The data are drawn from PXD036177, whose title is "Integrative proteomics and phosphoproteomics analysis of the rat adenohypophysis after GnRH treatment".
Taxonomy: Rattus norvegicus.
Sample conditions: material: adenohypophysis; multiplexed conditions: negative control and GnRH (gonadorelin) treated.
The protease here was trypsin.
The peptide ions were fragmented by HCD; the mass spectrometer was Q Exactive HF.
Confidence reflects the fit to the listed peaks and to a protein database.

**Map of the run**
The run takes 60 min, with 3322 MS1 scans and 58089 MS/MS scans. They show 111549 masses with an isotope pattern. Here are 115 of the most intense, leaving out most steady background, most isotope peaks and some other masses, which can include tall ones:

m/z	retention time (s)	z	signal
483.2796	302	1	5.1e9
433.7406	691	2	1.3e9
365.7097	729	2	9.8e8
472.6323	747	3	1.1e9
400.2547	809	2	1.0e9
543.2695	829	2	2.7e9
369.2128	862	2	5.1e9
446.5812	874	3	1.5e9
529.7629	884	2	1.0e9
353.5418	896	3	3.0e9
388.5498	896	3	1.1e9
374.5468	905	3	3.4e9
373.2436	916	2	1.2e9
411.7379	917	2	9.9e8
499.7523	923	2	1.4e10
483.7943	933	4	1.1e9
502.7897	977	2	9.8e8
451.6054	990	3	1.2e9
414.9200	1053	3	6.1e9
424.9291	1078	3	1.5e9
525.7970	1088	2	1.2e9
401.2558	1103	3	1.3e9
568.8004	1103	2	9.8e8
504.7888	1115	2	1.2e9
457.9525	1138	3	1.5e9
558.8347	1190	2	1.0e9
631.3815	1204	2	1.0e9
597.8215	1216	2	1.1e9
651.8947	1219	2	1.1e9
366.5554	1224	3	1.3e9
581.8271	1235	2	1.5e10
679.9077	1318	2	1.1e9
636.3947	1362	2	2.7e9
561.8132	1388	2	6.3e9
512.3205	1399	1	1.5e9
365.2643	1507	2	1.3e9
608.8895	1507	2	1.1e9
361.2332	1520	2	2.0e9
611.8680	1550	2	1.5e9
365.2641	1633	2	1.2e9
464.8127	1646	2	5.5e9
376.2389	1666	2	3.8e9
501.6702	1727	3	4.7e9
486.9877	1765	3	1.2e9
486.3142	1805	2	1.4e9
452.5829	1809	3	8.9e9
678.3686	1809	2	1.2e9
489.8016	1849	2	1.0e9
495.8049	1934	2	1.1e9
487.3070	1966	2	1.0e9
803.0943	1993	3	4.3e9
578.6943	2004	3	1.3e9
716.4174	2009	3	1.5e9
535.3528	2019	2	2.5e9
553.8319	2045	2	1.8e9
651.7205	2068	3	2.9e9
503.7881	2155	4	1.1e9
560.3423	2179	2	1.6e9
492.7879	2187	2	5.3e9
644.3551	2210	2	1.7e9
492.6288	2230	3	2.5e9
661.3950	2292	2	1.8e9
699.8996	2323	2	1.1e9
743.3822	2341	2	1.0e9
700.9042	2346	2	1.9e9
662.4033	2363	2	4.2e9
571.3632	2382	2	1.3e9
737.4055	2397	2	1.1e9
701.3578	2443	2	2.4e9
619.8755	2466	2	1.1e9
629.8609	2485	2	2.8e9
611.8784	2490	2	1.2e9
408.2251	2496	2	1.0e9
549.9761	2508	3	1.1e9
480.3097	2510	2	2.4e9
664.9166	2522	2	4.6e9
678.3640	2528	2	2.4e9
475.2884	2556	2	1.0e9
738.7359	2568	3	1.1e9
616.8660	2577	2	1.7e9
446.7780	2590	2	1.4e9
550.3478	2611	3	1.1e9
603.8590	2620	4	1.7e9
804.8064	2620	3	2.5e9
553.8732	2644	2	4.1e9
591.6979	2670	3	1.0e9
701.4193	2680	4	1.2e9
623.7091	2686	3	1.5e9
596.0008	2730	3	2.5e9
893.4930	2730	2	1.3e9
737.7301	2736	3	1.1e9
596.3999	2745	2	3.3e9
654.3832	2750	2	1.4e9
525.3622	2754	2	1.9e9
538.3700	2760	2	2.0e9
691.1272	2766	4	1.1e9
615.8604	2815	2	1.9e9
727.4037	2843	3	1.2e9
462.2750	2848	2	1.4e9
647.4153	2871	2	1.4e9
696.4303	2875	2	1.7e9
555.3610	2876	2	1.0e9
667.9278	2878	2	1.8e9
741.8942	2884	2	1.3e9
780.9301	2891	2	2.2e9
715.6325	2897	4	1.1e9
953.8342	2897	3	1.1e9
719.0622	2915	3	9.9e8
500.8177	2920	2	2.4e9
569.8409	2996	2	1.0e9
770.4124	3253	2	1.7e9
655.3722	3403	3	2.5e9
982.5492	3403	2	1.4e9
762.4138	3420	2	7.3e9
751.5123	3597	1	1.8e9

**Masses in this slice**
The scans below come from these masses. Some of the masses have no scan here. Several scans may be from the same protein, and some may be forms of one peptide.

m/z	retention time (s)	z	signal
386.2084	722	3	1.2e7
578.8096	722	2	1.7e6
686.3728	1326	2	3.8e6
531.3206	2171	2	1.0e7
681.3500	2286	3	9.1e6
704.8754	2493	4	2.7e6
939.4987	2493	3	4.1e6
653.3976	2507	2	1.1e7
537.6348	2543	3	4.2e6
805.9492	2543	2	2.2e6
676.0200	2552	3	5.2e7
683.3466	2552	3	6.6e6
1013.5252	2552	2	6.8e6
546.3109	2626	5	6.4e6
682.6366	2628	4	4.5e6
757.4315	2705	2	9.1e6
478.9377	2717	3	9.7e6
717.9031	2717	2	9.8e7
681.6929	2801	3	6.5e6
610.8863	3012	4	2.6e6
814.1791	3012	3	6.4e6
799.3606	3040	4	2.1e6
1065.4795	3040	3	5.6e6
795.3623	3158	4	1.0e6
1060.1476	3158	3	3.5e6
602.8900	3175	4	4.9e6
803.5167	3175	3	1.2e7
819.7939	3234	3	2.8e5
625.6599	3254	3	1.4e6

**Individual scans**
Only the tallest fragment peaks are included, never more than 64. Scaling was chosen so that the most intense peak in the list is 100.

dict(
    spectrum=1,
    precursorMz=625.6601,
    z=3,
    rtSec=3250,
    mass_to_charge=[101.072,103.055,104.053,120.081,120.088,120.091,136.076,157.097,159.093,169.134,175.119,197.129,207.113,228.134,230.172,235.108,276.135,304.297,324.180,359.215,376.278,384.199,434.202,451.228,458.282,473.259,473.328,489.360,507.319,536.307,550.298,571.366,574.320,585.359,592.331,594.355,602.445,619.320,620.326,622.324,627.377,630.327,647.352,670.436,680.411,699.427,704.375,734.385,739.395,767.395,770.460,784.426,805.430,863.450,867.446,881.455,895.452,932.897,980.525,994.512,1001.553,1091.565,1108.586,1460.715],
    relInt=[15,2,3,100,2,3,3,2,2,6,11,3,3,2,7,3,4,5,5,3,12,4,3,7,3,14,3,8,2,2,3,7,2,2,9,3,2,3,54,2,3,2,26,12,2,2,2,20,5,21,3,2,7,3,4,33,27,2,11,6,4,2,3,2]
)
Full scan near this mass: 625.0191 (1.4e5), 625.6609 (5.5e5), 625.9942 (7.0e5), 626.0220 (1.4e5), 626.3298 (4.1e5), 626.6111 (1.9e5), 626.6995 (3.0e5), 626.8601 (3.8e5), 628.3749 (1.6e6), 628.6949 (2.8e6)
Labelled peaks: [(175.119, "y1"), (451.228, "y3"), (550.298, "y4"), (647.352, "y5"), (324.180, "y5(2+)"), (734.385, "y6"), (881.455, "y7"), (980.525, "y8"), (1108.586, "y9"), (359.215, "b1"), (473.259, "b2"), (620.326, "b3"), (767.395, "b4"), (895.452, "b5"), (994.512, "b6"), (434.202, "y3-17"), (630.327, "y5-17"), (863.450, "y7-18"), (1091.565, "y9-17"), (619.320, "y10-18(2+)"), (592.331, "a3"), (739.395, "a4"), (169.134, "internal PV-28"), (197.129, "internal PV"), (207.113, "internal FS-28"), (228.134, "internal QV"), (235.108, "internal FS"), (276.135, "internal FQ"), (101.072, "imm. Q"), (120.081, "imm. F"), (230.172, "whole tag")]
Rank 1: [+229.1629]-ENFFQVFSPVFER - 99%
Source protein: DnaJ homolog subfamily C member 2 (Dnajc2, Q7TQ20)

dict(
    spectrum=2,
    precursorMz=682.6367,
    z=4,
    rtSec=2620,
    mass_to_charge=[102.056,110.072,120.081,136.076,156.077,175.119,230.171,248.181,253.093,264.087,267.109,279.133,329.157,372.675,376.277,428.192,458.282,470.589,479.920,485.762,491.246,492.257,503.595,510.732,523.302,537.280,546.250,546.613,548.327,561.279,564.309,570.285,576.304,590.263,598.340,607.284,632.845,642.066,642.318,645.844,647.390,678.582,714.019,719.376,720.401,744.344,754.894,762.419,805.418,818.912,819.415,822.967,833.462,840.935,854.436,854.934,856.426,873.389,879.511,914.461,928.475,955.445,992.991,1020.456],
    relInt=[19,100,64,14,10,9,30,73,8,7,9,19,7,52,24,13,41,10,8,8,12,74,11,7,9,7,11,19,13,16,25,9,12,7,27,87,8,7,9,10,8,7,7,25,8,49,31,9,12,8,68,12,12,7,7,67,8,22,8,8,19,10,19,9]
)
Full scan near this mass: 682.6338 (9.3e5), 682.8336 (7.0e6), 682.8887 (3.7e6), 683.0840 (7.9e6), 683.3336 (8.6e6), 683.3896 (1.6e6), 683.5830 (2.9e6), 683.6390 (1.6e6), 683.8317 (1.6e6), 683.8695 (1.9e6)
Labelled peaks: [(376.277, "y1"), (548.327, "y3"), (647.390, "y4"), (762.419, "y5"), (833.462, "y6"), (485.762, "y7(2+)"), (491.246, "b6(2+)"), (576.304, "b8(2+)"), (632.845, "b9(2+)"), (822.967, "b13(2+)"), (879.511, "b14(2+)"), (102.056, "imm. E"), (110.072, "imm. H"), (230.171, "whole tag")]
Rank 1: [+229.1629]-RAEEEHLGILGPLIHADVGDK[+229.1629] - 99%
Source protein: a variant or close relative of Ceruloplasmin (Cp, P13635)

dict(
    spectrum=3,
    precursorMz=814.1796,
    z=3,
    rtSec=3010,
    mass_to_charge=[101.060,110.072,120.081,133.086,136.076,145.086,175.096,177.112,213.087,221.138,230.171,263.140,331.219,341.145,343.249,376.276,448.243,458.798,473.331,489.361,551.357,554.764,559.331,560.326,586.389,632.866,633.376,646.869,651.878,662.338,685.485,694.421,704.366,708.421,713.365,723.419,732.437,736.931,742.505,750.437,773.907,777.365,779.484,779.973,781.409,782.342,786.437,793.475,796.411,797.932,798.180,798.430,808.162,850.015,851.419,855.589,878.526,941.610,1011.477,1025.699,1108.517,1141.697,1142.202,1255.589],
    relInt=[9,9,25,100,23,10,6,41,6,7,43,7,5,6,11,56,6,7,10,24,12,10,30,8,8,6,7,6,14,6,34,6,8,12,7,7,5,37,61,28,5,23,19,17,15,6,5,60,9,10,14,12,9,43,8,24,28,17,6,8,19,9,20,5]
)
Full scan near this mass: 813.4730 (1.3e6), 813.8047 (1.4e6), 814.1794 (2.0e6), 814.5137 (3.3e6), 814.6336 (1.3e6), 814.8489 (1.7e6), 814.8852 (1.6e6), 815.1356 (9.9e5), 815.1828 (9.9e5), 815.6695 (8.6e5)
Labelled peaks: [(376.276, "y1"), (489.361, "y2"), (685.485, "y4"), (343.249, "y4(2+)"), (742.505, "y5"), (855.589, "y6"), (1025.699, "y8"), (941.610, "y13(2+)"), (331.219, "b1"), (559.331, "b3"), (458.798, "b4(2+)"), (651.878, "b7(2+)"), (708.421, "b8(2+)"), (736.931, "b9(2+)"), (793.475, "b10(2+)"), (850.015, "b11(2+)"), (878.526, "b12(2+)"), (230.171, "whole tag")]
Rank 1: [+229.1629]-TIDK[+229.1629]PAW[+31.9898]LGLLGPVIK[+229.1629] - 85% / other - 15%
Source protein: a variant or close relative of Ceruloplasmin (Cp, P13635)

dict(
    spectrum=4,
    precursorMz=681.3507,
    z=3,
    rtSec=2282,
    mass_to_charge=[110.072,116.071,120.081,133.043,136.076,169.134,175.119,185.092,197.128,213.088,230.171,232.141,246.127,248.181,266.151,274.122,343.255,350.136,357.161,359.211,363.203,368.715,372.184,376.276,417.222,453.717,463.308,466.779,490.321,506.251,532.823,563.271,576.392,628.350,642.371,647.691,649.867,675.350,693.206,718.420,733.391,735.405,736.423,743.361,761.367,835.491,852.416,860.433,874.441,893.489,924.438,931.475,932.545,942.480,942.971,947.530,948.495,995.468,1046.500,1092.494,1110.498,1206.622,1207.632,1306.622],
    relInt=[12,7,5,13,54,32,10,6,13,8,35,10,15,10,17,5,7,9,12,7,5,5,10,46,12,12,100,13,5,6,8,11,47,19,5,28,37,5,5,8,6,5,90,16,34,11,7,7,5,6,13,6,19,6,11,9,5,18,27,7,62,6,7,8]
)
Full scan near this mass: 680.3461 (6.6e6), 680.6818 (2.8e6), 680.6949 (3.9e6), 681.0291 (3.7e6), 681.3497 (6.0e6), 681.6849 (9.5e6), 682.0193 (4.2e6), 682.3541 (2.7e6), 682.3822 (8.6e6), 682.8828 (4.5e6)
Labelled peaks: [(376.276, "y1"), (463.308, "y2"), (576.392, "y3"), (736.423, "y4"), (368.715, "y4(2+)"), (835.491, "y5"), (932.545, "y6"), (466.779, "y6(2+)"), (359.211, "b1"), (506.251, "b2"), (563.271, "b3"), (761.367, "b5"), (924.438, "b6"), (995.468, "b7"), (1110.498, "b8"), (1306.622, "b10"), (718.420, "y4-18"), (743.361, "b5-18"), (860.433, "b6-64"), (931.475, "b7-64"), (1046.500, "b8-64"), (1092.494, "b8-18"), (675.350, "parent-18(3+)"), (169.134, "internal PV-28"), (185.092, "internal DP-28"), (197.128, "internal PV"), (213.088, "internal DP"), (246.127, "internal C[+57.0215]L-28"), (274.122, "internal C[+57.0215]L"), (350.136, "internal YAD"), (357.161, "internal PVC[+57.0215]"), (133.043, "imm. C(cam)"), (136.076, "imm. Y"), (230.171, "whole tag")]
Rank 1: [+229.1629]-EM[+15.9949]GPTYADPVC[+57.0215]LSK[+229.1629] - 99%
Source protein: Ceruloplasmin (Cp, P13635)

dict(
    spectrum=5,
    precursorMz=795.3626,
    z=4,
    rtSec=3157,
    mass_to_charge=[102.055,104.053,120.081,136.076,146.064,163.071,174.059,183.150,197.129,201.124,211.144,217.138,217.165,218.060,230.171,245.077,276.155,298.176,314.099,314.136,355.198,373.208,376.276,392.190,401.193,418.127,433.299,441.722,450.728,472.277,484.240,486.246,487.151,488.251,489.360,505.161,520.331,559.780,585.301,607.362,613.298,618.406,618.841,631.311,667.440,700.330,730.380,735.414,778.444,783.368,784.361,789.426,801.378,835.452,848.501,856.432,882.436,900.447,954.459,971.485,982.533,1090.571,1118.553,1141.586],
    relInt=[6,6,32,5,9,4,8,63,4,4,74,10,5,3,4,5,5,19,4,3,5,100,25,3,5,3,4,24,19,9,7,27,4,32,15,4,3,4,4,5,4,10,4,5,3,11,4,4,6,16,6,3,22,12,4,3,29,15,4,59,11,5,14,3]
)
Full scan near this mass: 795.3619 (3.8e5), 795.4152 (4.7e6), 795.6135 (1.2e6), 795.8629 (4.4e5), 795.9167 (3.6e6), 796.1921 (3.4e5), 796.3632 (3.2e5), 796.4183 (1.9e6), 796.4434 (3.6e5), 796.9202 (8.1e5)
Labelled peaks: [(376.276, "y1"), (489.360, "y2"), (618.406, "y3"), (778.444, "y4"), (835.452, "y5"), (982.533, "y6"), (174.059, "b1"), (418.127, "b3"), (505.161, "b4"), (487.151, "b4-18"), (146.064, "a1"), (102.055, "imm. E"), (104.053, "imm. M"), (120.081, "imm. F"), (136.076, "imm. Y"), (230.171, "whole tag")]
Rank 1: [+42.0106]-MEDSMDMDMSPLRPQNYLFGC[+57.0215]ELK[+229.1629] - 90%
Source protein: Nucleophosmin (Npm1, P13084)
Looks chimeric with: [+229.1629]-GLGPIEEDTILVIDPNNAEILQSSGK[+229.1629], 4+, precursor 795.94. Ions: y2 433.299, y3 520.331, y4 607.362, b5 667.440, y6 848.501

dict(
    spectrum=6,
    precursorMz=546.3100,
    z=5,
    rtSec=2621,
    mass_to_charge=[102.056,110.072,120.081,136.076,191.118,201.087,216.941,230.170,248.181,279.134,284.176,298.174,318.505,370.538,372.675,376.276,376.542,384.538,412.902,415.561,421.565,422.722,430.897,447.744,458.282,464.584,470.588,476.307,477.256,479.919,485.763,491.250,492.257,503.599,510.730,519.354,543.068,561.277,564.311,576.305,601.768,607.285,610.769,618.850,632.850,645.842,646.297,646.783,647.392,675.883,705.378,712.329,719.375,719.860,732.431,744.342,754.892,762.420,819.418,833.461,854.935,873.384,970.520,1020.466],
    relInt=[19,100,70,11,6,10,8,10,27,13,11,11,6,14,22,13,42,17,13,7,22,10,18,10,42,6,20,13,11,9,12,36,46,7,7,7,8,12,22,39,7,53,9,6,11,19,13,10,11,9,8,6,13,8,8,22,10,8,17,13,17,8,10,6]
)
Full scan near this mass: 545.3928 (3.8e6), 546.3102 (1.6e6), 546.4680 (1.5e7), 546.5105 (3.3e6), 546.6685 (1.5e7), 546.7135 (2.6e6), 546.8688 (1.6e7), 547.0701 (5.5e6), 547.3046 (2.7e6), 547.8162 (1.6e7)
The same neutral mass as scan 2, at another charge and at about the same time. The peaks in common include scan 2's b6(2+), b8(2+), b9(2+), y1, y4, y5, y6 and y7(2+).
Labelled peaks: [(376.276, "y1"), (647.392, "y4"), (762.420, "y5"), (833.461, "y6"), (970.520, "y7"), (485.763, "y7(2+)"), (675.883, "y11(2+)"), (732.431, "y12(2+)"), (422.722, "b5(2+)"), (491.250, "b6(2+)"), (576.305, "b8(2+)"), (384.538, "b8(3+)"), (632.850, "b9(2+)"), (102.056, "imm. E"), (110.072, "imm. H"), (230.170, "whole tag")]
Rank 1: [+229.1629]-RAEEEHLGILGPLIHADVGDK[+229.1629] - 99%
Source protein: a variant or close relative of Ceruloplasmin (Cp, P13635)

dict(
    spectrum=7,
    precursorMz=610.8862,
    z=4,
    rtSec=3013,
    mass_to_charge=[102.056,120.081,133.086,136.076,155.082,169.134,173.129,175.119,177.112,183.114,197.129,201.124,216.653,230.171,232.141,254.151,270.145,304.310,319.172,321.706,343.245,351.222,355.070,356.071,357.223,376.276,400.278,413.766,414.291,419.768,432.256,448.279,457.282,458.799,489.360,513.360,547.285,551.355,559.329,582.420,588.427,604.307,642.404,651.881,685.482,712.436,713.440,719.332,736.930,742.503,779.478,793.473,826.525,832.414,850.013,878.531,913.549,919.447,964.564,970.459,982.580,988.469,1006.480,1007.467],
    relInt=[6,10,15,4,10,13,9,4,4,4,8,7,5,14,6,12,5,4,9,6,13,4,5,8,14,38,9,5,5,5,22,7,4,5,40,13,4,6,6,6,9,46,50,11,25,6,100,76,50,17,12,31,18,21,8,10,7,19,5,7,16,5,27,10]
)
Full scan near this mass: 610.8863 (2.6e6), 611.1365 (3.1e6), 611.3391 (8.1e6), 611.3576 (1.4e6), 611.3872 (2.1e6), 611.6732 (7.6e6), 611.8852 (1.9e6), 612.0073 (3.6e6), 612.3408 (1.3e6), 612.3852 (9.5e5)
The same neutral mass as scan 3, at another charge and at about the same time. Recurring here: that scan's b10(2+), b11(2+), b12(2+), y1, y2, y4, y4(2+) and y5.
Labelled peaks: [(376.276, "y1"), (489.360, "y2"), (588.427, "y3"), (685.482, "y4"), (343.245, "y4(2+)"), (742.503, "y5"), (559.329, "b3"), (458.799, "b4(2+)"), (651.881, "b7(2+)"), (736.930, "b9(2+)"), (793.473, "b10(2+)"), (850.013, "b11(2+)"), (878.531, "b12(2+)"), (254.151, "internal GPV"), (230.171, "whole tag")]
Rank 1: [+229.1629]-TIDK[+229.1629]PAW[+31.9898]LGLLGPVIK[+229.1629] - 85% / other - 15%
Source protein: a variant or close relative of Ceruloplasmin (Cp, P13635)

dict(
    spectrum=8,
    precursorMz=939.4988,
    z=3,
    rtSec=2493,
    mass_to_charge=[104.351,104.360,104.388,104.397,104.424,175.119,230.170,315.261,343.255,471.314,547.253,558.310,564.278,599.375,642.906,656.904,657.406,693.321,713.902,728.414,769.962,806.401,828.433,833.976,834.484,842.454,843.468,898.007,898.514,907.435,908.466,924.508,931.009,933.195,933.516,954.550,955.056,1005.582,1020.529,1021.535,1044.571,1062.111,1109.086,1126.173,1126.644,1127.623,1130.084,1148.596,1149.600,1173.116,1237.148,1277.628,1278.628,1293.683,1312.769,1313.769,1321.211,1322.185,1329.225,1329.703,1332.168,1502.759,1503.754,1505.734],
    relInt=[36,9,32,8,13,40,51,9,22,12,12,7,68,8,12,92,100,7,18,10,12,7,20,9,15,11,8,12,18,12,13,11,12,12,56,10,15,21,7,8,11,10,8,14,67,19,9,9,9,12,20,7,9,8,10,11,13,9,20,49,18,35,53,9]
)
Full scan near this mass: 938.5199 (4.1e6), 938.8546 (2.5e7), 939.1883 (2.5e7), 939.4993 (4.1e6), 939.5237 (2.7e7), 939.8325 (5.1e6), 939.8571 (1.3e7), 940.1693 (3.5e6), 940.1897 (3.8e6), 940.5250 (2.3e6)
Labelled peaks: [(1505.734, "y10"), (1130.084, "y15(2+)"), (558.310, "b4"), (713.902, "b10(2+)"), (828.433, "b12(2+)"), (230.170, "whole tag")]
Rank 1: [+229.1629]-AAGEPIK[+229.1629]EGDNDYFTC[+57.0215]ITK[+229.1629] - 60% / other - 40%
Source protein: DnaJ homolog subfamily C member 2 (Dnajc2, Q7TQ20), if the peptide is right
Looks chimeric with: [+229.1629]-LQQENLK[+229.1629]PQEQLTLEPYER, 3+, precursor 938.85. Ions: y1 175.119, b2 471.314, y4 564.278, b3 599.375, y5 693.321, b4 728.414, y6 806.401, b5 842.454, y9 1148.596, y12 1502.759

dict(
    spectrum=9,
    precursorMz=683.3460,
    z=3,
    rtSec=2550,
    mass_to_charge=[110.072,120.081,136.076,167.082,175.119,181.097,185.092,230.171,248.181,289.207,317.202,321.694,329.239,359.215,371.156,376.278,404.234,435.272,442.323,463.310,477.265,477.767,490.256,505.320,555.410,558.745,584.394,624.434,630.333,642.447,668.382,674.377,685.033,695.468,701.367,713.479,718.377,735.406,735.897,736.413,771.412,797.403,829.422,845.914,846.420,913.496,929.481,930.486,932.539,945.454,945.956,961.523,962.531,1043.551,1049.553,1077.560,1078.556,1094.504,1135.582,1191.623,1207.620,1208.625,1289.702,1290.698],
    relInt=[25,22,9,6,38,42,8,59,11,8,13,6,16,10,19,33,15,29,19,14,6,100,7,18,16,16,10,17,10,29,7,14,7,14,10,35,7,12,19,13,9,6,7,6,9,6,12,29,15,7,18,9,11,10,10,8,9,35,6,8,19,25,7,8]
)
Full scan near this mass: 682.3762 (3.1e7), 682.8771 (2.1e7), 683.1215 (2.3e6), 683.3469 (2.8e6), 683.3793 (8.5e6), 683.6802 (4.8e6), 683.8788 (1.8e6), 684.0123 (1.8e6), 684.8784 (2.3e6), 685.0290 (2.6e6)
Labelled peaks: none
Rank 1: no peptide assigned

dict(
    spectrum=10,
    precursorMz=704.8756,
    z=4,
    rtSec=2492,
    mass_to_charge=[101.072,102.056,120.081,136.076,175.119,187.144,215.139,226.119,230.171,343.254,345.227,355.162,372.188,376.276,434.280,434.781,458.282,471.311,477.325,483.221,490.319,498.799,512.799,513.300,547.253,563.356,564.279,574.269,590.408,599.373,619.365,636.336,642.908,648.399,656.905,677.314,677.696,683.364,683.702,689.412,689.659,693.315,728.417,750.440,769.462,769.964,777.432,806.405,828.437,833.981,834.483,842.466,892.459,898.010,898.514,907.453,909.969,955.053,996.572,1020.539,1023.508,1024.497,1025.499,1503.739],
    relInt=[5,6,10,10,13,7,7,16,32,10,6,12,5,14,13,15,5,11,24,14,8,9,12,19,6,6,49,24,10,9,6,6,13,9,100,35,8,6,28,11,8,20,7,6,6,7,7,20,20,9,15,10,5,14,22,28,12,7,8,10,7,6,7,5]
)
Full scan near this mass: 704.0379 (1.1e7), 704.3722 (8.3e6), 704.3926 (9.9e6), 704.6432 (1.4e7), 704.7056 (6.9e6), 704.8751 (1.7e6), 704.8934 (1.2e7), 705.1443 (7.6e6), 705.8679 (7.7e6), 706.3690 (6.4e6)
Labelled peaks: [(376.276, "y1"), (477.325, "y2"), (590.408, "y3"), (750.440, "y4"), (563.356, "b7(2+)"), (828.437, "b12(2+)"), (909.969, "b13(2+)"), (619.365, "b8-17(2+)"), (102.056, "imm. E"), (120.081, "imm. F"), (136.076, "imm. Y"), (230.171, "whole tag")]
Rank 1: [+229.1629]-AAGEPIK[+229.1629]EGDNDYFTC[+57.0215]ITK[+229.1629] - 90%
Source protein: DnaJ homolog subfamily C member 2 (Dnajc2, Q7TQ20)
Looks chimeric with: [+229.1629]-LQQENLK[+229.1629]PQEQLTLEPYER, 4+, precursor 704.39. Ions: y1 175.119, b2 471.311, y4 564.279, b3 599.373, b4 728.417, y6 806.405, y7 907.453, y8 1020.539

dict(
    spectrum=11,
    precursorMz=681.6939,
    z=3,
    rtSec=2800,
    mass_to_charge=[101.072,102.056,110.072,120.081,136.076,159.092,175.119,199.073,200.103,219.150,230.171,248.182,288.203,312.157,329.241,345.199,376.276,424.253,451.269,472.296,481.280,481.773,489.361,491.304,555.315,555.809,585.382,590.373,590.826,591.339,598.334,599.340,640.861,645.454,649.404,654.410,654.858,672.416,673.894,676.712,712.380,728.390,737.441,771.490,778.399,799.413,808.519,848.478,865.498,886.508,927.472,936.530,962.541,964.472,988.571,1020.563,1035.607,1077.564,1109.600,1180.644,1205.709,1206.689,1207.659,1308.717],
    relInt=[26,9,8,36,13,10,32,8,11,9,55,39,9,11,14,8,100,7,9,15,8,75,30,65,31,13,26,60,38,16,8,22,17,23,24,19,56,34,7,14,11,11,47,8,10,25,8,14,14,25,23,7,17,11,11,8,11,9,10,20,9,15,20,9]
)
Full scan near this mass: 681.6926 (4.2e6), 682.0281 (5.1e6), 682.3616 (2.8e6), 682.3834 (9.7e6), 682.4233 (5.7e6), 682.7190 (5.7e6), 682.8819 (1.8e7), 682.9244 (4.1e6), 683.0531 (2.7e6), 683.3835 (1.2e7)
Labelled peaks: [(175.119, "y1"), (288.203, "y2"), (451.269, "y3"), (598.334, "y4"), (712.380, "y5"), (799.413, "y6"), (927.472, "y7"), (472.296, "b2"), (585.382, "b3"), (672.416, "b4"), (771.490, "b5"), (886.508, "b6"), (654.410, "b4-18"), (101.072, "imm. Q"), (102.056, "imm. E"), (120.081, "imm. F"), (136.076, "imm. Y"), (230.171, "whole tag")]
Rank 1: [+229.1629]-ELISVDTEQSNFYLR - 99%
Source protein: Ceruloplasmin (Cp, P13635)

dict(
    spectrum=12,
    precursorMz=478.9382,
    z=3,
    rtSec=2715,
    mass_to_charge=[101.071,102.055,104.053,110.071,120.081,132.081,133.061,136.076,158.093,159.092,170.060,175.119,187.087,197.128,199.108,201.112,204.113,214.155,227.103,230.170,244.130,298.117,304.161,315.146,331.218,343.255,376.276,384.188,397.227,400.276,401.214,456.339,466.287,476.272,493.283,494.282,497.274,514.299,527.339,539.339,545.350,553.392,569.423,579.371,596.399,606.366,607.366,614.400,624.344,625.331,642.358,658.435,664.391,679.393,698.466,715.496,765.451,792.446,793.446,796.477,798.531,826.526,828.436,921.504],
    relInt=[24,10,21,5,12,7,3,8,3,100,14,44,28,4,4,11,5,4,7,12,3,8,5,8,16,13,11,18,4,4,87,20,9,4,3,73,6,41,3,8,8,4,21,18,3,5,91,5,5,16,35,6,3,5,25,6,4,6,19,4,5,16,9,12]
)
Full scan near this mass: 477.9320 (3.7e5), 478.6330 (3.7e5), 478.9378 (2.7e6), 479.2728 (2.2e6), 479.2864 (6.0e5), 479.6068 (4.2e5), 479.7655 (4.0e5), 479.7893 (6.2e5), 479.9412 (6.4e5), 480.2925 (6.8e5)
Labelled peaks: [(175.119, "y1"), (304.161, "y2"), (401.214, "y3"), (201.112, "y3(2+)"), (514.299, "y4"), (642.358, "y5"), (828.436, "y6"), (331.218, "b1"), (494.282, "b2"), (607.366, "b3"), (793.446, "b4"), (921.504, "b5"), (158.093, "y1-17"), (384.188, "y3-17"), (497.274, "y4-17"), (624.344, "y5-18"), (625.331, "y5-17"), (476.272, "b2-18"), (466.287, "a2"), (579.371, "a3"), (765.451, "a4"), (199.108, "internal PE-28"), (227.103, "internal PE"), (315.146, "internal WQ"), (101.071, "imm. Q"), (102.055, "imm. E"), (136.076, "imm. Y"), (159.092, "imm. W"), (230.170, "whole tag")]
Rank 1: [+229.1629]-TYIWQIPER - 99%
Source protein: Ceruloplasmin (Cp, P13635)

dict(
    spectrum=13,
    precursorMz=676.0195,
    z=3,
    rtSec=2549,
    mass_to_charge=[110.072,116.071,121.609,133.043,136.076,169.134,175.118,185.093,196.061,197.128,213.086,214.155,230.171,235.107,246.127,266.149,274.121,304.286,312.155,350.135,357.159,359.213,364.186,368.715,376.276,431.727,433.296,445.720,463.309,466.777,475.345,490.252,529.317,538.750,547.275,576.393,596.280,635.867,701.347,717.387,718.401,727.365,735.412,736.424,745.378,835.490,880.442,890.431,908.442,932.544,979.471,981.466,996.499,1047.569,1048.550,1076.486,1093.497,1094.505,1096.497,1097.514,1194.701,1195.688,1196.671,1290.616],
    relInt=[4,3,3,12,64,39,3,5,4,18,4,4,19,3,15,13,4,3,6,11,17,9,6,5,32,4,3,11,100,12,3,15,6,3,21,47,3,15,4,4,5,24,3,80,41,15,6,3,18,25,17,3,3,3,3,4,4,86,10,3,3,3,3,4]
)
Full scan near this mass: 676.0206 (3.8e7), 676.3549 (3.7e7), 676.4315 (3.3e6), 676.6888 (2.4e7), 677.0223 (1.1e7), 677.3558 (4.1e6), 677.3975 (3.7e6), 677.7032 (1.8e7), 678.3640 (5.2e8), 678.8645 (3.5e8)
Compared with scan 4, this peptide measures about 15.99 Da lighter. Shared peaks include that scan's y1, y2, y3, y4, y4(2+), y5, y6 and y6(2+). Shifted by that mass: that scan's b2 to 490.252, b3 to 547.275, b5 to 745.378, b6 to 908.442, b7 to 979.471.
Labelled peaks: [(376.276, "y1"), (463.309, "y2"), (576.393, "y3"), (736.424, "y4"), (368.715, "y4(2+)"), (835.490, "y5"), (932.544, "y6"), (466.777, "y6(2+)"), (1047.569, "y7"), (359.213, "b1"), (490.252, "b2"), (547.275, "b3"), (745.378, "b5"), (908.442, "b6"), (979.471, "b7"), (1094.505, "b8"), (1290.616, "b10"), (727.365, "b5-18"), (890.431, "b6-18"), (1076.486, "b8-18"), (880.442, "a6"), (169.134, "internal PV-28"), (185.093, "internal DP-28"), (197.128, "internal PV"), (213.086, "internal DP"), (235.107, "internal YA"), (246.127, "internal C[+57.0215]L-28"), (274.121, "internal C[+57.0215]L"), (312.155, "internal DPV"), (350.135, "internal YAD"), (357.159, "internal PVC[+57.0215]"), (133.043, "imm. C(cam)"), (136.076, "imm. Y"), (230.171, "whole tag")]
Rank 1: [+229.1629]-EMGPTYADPVC[+57.0215]LSK[+229.1629] - 99%
Source protein: Ceruloplasmin (Cp, P13635)

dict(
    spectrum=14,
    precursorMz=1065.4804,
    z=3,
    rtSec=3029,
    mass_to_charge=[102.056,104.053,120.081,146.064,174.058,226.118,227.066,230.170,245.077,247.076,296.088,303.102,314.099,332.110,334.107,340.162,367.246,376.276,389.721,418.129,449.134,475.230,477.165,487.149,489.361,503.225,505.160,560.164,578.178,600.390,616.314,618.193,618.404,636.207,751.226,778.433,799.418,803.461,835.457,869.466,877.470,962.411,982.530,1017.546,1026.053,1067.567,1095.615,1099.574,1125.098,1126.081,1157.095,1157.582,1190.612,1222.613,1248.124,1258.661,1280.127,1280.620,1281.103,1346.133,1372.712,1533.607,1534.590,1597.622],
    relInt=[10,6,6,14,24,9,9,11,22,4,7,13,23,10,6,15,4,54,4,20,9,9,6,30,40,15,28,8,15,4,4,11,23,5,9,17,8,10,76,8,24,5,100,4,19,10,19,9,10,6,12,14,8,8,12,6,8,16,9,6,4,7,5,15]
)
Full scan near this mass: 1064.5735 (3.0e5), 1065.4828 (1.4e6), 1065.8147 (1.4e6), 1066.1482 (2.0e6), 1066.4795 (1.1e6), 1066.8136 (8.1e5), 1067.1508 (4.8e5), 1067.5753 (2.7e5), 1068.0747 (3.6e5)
Relative to scan 5, the neutral mass is about 16.00 Da heavier. Recurring here: scan 5's b3, b4, y1, y2, y3, y4, y5 and y6.
Labelled peaks: [(376.276, "y1"), (489.361, "y2"), (618.404, "y3"), (778.433, "y4"), (389.721, "y4(2+)"), (835.457, "y5"), (982.530, "y6"), (1095.615, "y7"), (1258.661, "y8"), (1372.712, "y9"), (799.418, "y11(2+)"), (877.470, "y12(2+)"), (1026.053, "y15(2+)"), (1099.574, "y16(2+)"), (1157.095, "y17(2+)"), (1222.613, "y18(2+)"), (1280.127, "y19(2+)"), (174.058, "b1"), (303.102, "b2"), (418.129, "b3"), (505.160, "b4"), (636.207, "b5"), (751.226, "b6"), (1597.622, "b13"), (600.390, "y3-18"), (1017.546, "y15-17(2+)"), (1067.567, "y16-64(2+)"), (1190.612, "y18-64(2+)"), (1248.124, "y19-64(2+)"), (487.149, "b4-18"), (618.193, "b5-18"), (1533.607, "b13-64"), (146.064, "a1"), (477.165, "a4"), (226.118, "internal PQ"), (227.066, "internal ED-18"), (245.077, "internal ED"), (247.076, "internal MD"), (314.099, "internal EDS-18"), (332.110, "internal EDS"), (334.107, "internal DSM"), (340.162, "internal PQN"), (367.246, "internal PLR"), (449.134, "internal DSMD"), (503.225, "internal PQNY"), (616.314, "internal PQNYL"), (102.056, "imm. E"), (104.053, "imm. M"), (120.081, "imm. F"), (230.170, "whole tag"), (1280.620, "y19(2+) M+1")]
Rank 1: [+42.0106]-MEDSMDMDM[+15.9949]SPLRPQNYLFGC[+57.0215]ELK[+229.1629] - 98%
Source protein: Nucleophosmin (Npm1, P13084)

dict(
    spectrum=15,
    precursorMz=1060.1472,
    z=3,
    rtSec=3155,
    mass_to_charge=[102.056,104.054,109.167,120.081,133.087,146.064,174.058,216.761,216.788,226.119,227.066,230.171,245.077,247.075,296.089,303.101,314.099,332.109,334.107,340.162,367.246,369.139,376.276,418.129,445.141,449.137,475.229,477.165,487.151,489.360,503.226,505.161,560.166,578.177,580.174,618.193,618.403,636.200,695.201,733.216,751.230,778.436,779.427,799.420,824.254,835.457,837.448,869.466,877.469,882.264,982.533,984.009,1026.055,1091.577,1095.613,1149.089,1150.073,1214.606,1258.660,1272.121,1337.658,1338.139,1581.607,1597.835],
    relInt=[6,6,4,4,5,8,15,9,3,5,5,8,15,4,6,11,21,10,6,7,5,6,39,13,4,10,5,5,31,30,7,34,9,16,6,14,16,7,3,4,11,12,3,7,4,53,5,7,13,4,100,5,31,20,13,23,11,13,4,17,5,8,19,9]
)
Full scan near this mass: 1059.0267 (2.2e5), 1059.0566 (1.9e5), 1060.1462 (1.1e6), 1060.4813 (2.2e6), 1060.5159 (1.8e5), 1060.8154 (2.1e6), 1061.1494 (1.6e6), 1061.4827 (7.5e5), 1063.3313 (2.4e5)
Same neutral mass as scan 5, in a different charge state and at about the same time. Recurring here: scan 5's b3, b4, y1, y2, y3, y4, y5 and y6.
Labelled peaks: [(376.276, "y1"), (489.360, "y2"), (618.403, "y3"), (778.436, "y4"), (835.457, "y5"), (982.533, "y6"), (1095.613, "y7"), (1597.835, "y11"), (799.420, "y11(2+)"), (877.469, "y12(2+)"), (1026.055, "y15(2+)"), (1091.577, "y16(2+)"), (1149.089, "y17(2+)"), (1214.606, "y18(2+)"), (1272.121, "y19(2+)"), (174.058, "b1"), (303.101, "b2"), (418.129, "b3"), (505.161, "b4"), (636.200, "b5"), (751.230, "b6"), (882.264, "b7"), (1581.607, "b13"), (487.151, "b4-18"), (618.193, "b5-18"), (733.216, "b6-18"), (146.064, "a1"), (477.165, "a4"), (226.119, "internal PQ"), (227.066, "internal ED-18"), (245.077, "internal ED"), (247.075, "internal MD"), (314.099, "internal EDS-18"), (332.109, "internal EDS"), (334.107, "internal DSM"), (340.162, "internal PQN"), (367.246, "internal PLR"), (449.137, "internal DSMD"), (503.226, "internal PQNY"), (102.056, "imm. E"), (104.054, "imm. M"), (120.081, "imm. F"), (230.171, "whole tag")]
Rank 1: [+42.0106]-MEDSMDMDMSPLRPQNYLFGC[+57.0215]ELK[+229.1629] - 99%
Source protein: Nucleophosmin (Npm1, P13084)

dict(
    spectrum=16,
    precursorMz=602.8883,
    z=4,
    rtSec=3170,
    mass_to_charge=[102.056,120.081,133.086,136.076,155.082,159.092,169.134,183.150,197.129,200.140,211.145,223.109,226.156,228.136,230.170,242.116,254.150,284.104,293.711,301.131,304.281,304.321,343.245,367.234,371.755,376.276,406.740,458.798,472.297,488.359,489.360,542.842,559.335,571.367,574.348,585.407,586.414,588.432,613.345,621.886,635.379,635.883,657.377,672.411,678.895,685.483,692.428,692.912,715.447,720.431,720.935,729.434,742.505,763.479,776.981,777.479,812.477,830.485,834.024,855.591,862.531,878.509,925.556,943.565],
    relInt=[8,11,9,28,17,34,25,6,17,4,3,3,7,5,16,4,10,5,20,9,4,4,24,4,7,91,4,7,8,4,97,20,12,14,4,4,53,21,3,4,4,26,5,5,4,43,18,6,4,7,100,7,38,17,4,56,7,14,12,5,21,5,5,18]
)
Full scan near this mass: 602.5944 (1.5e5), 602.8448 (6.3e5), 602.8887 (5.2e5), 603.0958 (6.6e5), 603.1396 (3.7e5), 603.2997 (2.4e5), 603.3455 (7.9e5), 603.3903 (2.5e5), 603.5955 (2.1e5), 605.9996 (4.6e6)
Relative to scan 7, this peptide measures about 31.99 Da lighter. The peaks in common include scan 7's b3, b4(2+), y1, y2, y3, y4, y4(2+) and y5. Shifted by that mass, divided by the ion's charge: that scan's b7(2+) to 635.883, b9(2+) to 720.935, b10(2+) to 777.479, b11(2+) to 834.024, b12(2+) to 862.531.
Labelled peaks: [(376.276, "y1"), (489.360, "y2"), (588.432, "y3"), (685.483, "y4"), (343.245, "y4(2+)"), (742.505, "y5"), (371.755, "y5(2+)"), (855.591, "y6"), (559.335, "b3"), (458.798, "b4(2+)"), (542.842, "b6(2+)"), (635.883, "b7(2+)"), (692.428, "b8(2+)"), (720.935, "b9(2+)"), (777.479, "b10(2+)"), (834.024, "b11(2+)"), (862.531, "b12(2+)"), (155.082, "internal GP"), (169.134, "internal PV-28"), (197.129, "internal PV"), (254.150, "internal GPV"), (367.234, "internal LGPV"), (159.092, "imm. W"), (230.170, "whole tag")]
Rank 1: [+229.1629]-TIDK[+229.1629]PAWLGLLGPVIK[+229.1629] - 99%
Source protein: a variant or close relative of Ceruloplasmin (Cp, P13635)
Looks chimeric with: [+229.1629]-ELVTGTLWNLSSYEPLK[+229.1629], 4+, precursor 602.84. Ions: b2 472.297, b3 571.367, y3 586.414, b4 672.411, b5 729.434, b6 830.485, b7 943.565

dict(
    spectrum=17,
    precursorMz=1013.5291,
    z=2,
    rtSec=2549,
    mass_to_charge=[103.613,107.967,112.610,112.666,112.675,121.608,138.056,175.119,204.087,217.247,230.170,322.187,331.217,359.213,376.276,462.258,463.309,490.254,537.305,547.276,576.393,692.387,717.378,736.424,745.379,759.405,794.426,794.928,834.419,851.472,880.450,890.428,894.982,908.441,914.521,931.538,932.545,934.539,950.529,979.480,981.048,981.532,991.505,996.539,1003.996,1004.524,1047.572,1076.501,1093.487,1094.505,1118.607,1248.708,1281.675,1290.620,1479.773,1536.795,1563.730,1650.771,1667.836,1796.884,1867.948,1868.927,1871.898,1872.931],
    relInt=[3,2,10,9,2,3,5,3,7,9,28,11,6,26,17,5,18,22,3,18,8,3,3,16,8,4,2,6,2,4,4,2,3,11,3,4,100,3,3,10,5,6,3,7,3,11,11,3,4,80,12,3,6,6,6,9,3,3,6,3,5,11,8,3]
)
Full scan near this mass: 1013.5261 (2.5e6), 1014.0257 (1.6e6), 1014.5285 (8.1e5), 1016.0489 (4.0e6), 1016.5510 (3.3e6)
The same neutral mass as scan 13, in a different charge state and at about the same time. The peaks in common include that scan's b8, b10, y1, y2, y3, y4, y6 and y7.
Labelled peaks: [(376.276, "y1"), (463.309, "y2"), (576.393, "y3"), (736.424, "y4"), (932.545, "y6"), (1047.572, "y7"), (1118.607, "y8"), (1281.675, "y9"), (1479.773, "y11"), (1536.795, "y12"), (1667.836, "y13"), (834.419, "y13(2+)"), (359.213, "b1"), (490.254, "b2"), (547.276, "b3"), (745.379, "b5"), (908.441, "b6"), (979.480, "b7"), (1094.505, "b8"), (1290.620, "b10"), (1563.730, "b12"), (1650.771, "b13"), (890.428, "b6-18"), (1076.501, "b8-18"), (331.217, "a1"), (462.258, "a2"), (717.378, "a5"), (880.450, "a6"), (1004.524, "parent-18(2+)"), (230.170, "whole tag")]
Rank 1: [+229.1629]-EMGPTYADPVC[+57.0215]LSK[+229.1629] - 99%
Source protein: Ceruloplasmin (Cp, P13635)

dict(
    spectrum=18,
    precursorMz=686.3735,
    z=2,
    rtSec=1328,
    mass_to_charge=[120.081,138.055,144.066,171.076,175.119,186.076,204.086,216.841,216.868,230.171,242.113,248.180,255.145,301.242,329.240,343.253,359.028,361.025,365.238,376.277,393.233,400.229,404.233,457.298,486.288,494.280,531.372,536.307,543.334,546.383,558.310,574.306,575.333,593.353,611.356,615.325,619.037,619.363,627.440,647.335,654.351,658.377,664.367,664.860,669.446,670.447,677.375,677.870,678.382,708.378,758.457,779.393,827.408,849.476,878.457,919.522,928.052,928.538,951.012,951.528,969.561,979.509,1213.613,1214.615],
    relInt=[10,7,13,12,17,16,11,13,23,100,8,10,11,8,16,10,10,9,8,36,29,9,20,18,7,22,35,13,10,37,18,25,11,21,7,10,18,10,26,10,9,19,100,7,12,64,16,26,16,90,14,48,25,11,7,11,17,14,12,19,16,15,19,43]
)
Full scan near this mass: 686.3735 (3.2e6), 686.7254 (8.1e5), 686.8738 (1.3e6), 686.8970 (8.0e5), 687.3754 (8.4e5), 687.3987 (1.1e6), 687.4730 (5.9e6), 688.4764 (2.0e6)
Labelled peaks: [(376.277, "y1"), (536.307, "y2"), (664.367, "y3"), (779.393, "y4"), (878.457, "y5"), (979.509, "y6"), (393.233, "b1"), (494.280, "b2"), (593.353, "b3"), (708.378, "b4"), (647.335, "y3-17"), (365.238, "a1"), (230.171, "whole tag")]
Rank 1: [+229.1629]-YTVN[+0.9840]QC[+57.0215]K[+229.1629] - 99%
Source protein: Ceruloplasmin (Cp, P13635)

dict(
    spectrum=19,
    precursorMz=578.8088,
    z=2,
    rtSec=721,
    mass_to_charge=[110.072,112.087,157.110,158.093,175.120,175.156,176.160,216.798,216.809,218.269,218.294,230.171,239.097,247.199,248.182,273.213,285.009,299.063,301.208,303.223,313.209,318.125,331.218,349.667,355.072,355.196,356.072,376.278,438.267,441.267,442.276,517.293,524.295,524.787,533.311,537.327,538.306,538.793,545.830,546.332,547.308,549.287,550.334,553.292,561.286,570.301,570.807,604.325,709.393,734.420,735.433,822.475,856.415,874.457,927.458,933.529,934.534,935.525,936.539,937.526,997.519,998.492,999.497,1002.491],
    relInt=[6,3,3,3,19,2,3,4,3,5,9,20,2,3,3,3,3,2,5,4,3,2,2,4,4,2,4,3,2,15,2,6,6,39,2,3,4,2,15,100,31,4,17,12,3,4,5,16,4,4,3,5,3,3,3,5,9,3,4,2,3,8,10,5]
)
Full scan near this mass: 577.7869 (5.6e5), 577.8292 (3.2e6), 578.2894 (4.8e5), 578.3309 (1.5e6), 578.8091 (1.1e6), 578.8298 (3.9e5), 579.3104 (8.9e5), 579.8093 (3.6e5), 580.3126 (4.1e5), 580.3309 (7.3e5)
Labelled peaks: [(175.120, "y1"), (547.308, "y4"), (604.325, "y5"), (856.415, "y7"), (301.208, "b1"), (438.267, "b2"), (553.292, "b3"), (709.393, "b5"), (355.196, "b5(2+)"), (822.475, "b6"), (157.110, "y1-18"), (158.093, "y1-17"), (318.125, "y2-17"), (273.213, "a1"), (570.301, "parent-17(2+)"), (110.072, "imm. H"), (112.087, "imm. R-17"), (230.171, "whole tag"), (570.807, "parent-17(2+) M+1")]
Rank 1: [+229.1629]-AHDGVLC[+57.0215]R - 99%
Source protein: Notchless protein homolog 1 (Nle1, B2GV82)

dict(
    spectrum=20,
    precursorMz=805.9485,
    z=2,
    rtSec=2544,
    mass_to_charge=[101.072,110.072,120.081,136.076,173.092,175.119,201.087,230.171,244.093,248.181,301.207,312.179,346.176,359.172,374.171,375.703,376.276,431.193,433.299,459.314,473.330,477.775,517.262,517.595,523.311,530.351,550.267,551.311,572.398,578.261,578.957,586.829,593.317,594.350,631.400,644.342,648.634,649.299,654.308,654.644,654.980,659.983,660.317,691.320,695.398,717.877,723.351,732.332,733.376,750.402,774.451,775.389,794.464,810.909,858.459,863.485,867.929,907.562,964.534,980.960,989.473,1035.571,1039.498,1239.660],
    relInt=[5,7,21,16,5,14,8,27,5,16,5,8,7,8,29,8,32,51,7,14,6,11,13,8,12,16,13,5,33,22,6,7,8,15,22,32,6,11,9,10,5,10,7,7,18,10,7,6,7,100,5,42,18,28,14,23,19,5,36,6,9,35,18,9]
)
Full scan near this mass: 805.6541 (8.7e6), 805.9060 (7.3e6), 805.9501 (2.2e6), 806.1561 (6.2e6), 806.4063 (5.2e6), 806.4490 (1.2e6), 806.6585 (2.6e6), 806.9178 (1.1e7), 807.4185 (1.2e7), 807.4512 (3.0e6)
Labelled peaks: [(376.276, "y1"), (572.398, "y3"), (774.451, "y5"), (301.207, "b1"), (593.317, "b3"), (1039.498, "b7"), (136.076, "imm. Y"), (230.171, "whole tag")]
Rank 1: [+229.1629]-AYEMLSDPVK[+229.1629] - 90%
Source protein: DnaJ homolog subfamily C member 2 (Dnajc2, Q7TQ20)

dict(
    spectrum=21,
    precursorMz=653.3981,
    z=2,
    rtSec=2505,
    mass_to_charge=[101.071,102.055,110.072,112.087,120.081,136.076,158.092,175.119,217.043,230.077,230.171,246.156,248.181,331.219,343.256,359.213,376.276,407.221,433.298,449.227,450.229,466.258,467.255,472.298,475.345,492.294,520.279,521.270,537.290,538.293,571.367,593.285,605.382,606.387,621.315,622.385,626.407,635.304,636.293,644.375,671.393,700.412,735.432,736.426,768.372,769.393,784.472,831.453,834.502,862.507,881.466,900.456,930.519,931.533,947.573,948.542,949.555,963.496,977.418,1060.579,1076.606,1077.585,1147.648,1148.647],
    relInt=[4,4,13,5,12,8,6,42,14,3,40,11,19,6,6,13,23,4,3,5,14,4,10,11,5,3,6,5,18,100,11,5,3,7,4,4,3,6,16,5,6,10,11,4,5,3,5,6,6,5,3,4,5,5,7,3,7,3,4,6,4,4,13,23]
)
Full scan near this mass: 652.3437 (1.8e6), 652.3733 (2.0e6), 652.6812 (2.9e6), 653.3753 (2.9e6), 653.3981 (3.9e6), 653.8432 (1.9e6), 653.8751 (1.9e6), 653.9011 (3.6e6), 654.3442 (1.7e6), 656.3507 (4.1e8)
Labelled peaks: [(376.276, "y1"), (475.345, "y2"), (606.387, "y3"), (735.432, "y4"), (834.502, "y5"), (947.573, "y6"), (359.213, "b1"), (472.298, "b2"), (571.367, "b3"), (700.412, "b4"), (831.453, "b5"), (930.519, "b6"), (331.219, "a1"), (102.055, "imm. E"), (230.171, "whole tag")]
Rank 1: [+229.1629]-ELVEMVK[+229.1629] - 99%
Source protein: DnaJ homolog subfamily C member 2 (Dnajc2, Q7TQ20)

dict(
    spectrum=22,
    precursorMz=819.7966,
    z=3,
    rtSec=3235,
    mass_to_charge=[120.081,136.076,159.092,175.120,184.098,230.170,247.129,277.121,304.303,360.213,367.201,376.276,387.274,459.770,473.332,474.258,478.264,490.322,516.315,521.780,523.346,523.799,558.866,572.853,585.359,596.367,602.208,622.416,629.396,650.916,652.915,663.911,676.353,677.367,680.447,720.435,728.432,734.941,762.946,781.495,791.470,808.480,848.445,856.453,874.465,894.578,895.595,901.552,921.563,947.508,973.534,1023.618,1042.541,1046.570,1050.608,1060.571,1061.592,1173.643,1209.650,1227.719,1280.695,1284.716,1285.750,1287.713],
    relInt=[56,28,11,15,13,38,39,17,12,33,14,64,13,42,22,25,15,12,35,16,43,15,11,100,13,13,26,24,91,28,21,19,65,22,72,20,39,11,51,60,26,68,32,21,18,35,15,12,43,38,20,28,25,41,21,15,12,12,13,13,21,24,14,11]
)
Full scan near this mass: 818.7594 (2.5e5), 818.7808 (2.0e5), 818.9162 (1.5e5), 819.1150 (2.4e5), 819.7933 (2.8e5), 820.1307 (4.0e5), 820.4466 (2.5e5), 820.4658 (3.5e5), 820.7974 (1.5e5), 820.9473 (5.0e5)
Labelled peaks: [(175.120, "y1"), (387.274, "y3"), (680.447, "y6"), (781.495, "y7"), (894.578, "y8"), (1023.618, "y9"), (1227.719, "y11"), (1284.716, "y12"), (676.353, "b4"), (874.465, "b6"), (973.534, "b7"), (1060.571, "b8"), (1173.643, "b9"), (947.508, "y18-17(2+)"), (856.453, "b6-18"), (1042.541, "b8-18"), (120.081, "imm. F"), (230.170, "whole tag")]
Rank 1: [+229.1629]-MSVQ[+0.9840]PTVSLGGFEITPPVVLR - 95%
Source protein: Nucleophosmin (Npm1, P13084)

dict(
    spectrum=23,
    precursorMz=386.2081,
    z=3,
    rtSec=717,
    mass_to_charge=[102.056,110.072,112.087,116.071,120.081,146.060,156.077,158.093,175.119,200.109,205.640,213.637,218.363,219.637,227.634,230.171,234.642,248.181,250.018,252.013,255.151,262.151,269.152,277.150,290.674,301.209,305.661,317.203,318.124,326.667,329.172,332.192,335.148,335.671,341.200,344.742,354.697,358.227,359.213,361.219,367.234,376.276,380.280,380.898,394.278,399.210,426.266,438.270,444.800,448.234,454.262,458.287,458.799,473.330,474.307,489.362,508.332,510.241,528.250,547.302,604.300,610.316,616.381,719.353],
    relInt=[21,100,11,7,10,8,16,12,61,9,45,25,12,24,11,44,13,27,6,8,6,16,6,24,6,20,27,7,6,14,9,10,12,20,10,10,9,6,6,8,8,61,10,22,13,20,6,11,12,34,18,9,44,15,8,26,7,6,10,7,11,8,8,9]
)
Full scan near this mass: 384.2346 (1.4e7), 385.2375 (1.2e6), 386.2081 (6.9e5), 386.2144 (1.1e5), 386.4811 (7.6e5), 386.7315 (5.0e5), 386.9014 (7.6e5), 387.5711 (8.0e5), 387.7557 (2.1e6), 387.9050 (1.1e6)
Same neutral mass as scan 19, in a different charge state and at about the same time. Shared peaks include scan 19's b1, b2, y1 and y4.
Labelled peaks: [(175.119, "y1"), (335.148, "y2"), (448.234, "y3"), (547.302, "y4"), (719.353, "y6"), (301.209, "b1"), (438.270, "b2"), (219.637, "b2(2+)"), (277.150, "b3(2+)"), (610.316, "b4"), (305.661, "b4(2+)"), (158.093, "y1-17"), (318.124, "y2-17"), (110.072, "imm. H"), (112.087, "imm. R-17"), (230.171, "whole tag")]
Rank 1: [+229.1629]-AHDGVLC[+57.0215]R - 99%
Source protein: Notchless protein homolog 1 (Nle1, B2GV82)

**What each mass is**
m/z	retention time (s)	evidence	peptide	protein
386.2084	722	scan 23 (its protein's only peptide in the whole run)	[+229.1629]-AHDGVLC[+57.0215]R	Nle1 (rests on one peptide)
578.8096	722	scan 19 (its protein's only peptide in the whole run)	[+229.1629]-AHDGVLC[+57.0215]R	Nle1 (rests on one peptide)
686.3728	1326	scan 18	[+229.1629]-YTVN[+0.9840]QC[+57.0215]K[+229.1629]	Cp
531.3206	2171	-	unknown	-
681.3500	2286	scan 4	[+229.1629]-EM[+15.9949]GPTYADPVC[+57.0215]LSK[+229.1629]	Cp
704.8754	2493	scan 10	[+229.1629]-AAGEPIK[+229.1629]EGDNDYFTC[+57.0215]ITK[+229.1629]	Dnajc2
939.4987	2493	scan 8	[+229.1629]-AAGEPIK[+229.1629]EGDNDYFTC[+57.0215]ITK[+229.1629] (uncertain)	Dnajc2, if the peptide is right
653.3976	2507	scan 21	[+229.1629]-ELVEMVK[+229.1629]	Dnajc2
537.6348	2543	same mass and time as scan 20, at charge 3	[+229.1629]-AYEMLSDPVK[+229.1629]	Dnajc2
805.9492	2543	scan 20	[+229.1629]-AYEMLSDPVK[+229.1629]	Dnajc2
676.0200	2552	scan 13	[+229.1629]-EMGPTYADPVC[+57.0215]LSK[+229.1629]	Cp
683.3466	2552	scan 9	unknown	-
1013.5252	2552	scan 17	[+229.1629]-EMGPTYADPVC[+57.0215]LSK[+229.1629]	Cp
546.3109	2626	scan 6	[+229.1629]-RAEEEHLGILGPLIHADVGDK[+229.1629]	a variant or close relative of Cp
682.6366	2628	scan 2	[+229.1629]-RAEEEHLGILGPLIHADVGDK[+229.1629]	a variant or close relative of Cp
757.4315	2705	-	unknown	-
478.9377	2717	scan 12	[+229.1629]-TYIWQIPER	Cp
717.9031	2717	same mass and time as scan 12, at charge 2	[+229.1629]-TYIWQIPER	Cp
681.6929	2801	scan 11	[+229.1629]-ELISVDTEQSNFYLR	Cp
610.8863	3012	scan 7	[+229.1629]-TIDK[+229.1629]PAW[+31.9898]LGLLGPVIK[+229.1629]	a variant or close relative of Cp
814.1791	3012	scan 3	[+229.1629]-TIDK[+229.1629]PAW[+31.9898]LGLLGPVIK[+229.1629]	a variant or close relative of Cp
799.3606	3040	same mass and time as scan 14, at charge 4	[+42.0106]-MEDSMDMDM[+15.9949]SPLRPQNYLFGC[+57.0215]ELK[+229.1629]	Npm1
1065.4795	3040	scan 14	[+42.0106]-MEDSMDMDM[+15.9949]SPLRPQNYLFGC[+57.0215]ELK[+229.1629]	Npm1
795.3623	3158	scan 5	[+42.0106]-MEDSMDMDMSPLRPQNYLFGC[+57.0215]ELK[+229.1629]	Npm1
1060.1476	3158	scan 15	[+42.0106]-MEDSMDMDMSPLRPQNYLFGC[+57.0215]ELK[+229.1629]	Npm1
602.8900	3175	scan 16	[+229.1629]-TIDK[+229.1629]PAWLGLLGPVIK[+229.1629]	a variant or close relative of Cp
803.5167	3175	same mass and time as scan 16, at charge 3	[+229.1629]-TIDK[+229.1629]PAWLGLLGPVIK[+229.1629]	a variant or close relative of Cp
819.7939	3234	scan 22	[+229.1629]-MSVQ[+0.9840]PTVSLGGFEITPPVVLR	Npm1
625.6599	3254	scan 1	[+229.1629]-ENFFQVFSPVFER	Dnajc2

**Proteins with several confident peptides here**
- Scans 1, 10, 20 and 21: 4 peptides of DnaJ homolog subfamily C member 2 (Dnajc2, Q7TQ20). These scans cover residues 125-153, 176-188 and 598-604 of its 621 residues. Scan 8 may belong here too.
- Scans 2, 3, 4, 6, 7, 11, 12, 13, 16, 17 and 18: 6 peptides of Ceruloplasmin (Cp, P13635) or of its close relatives.
- Scans 5, 14, 15 and 22: 2 peptides of Nucleophosmin (Npm1, P13084). These scans cover residues 1-24 and 81-101 of its 292 residues.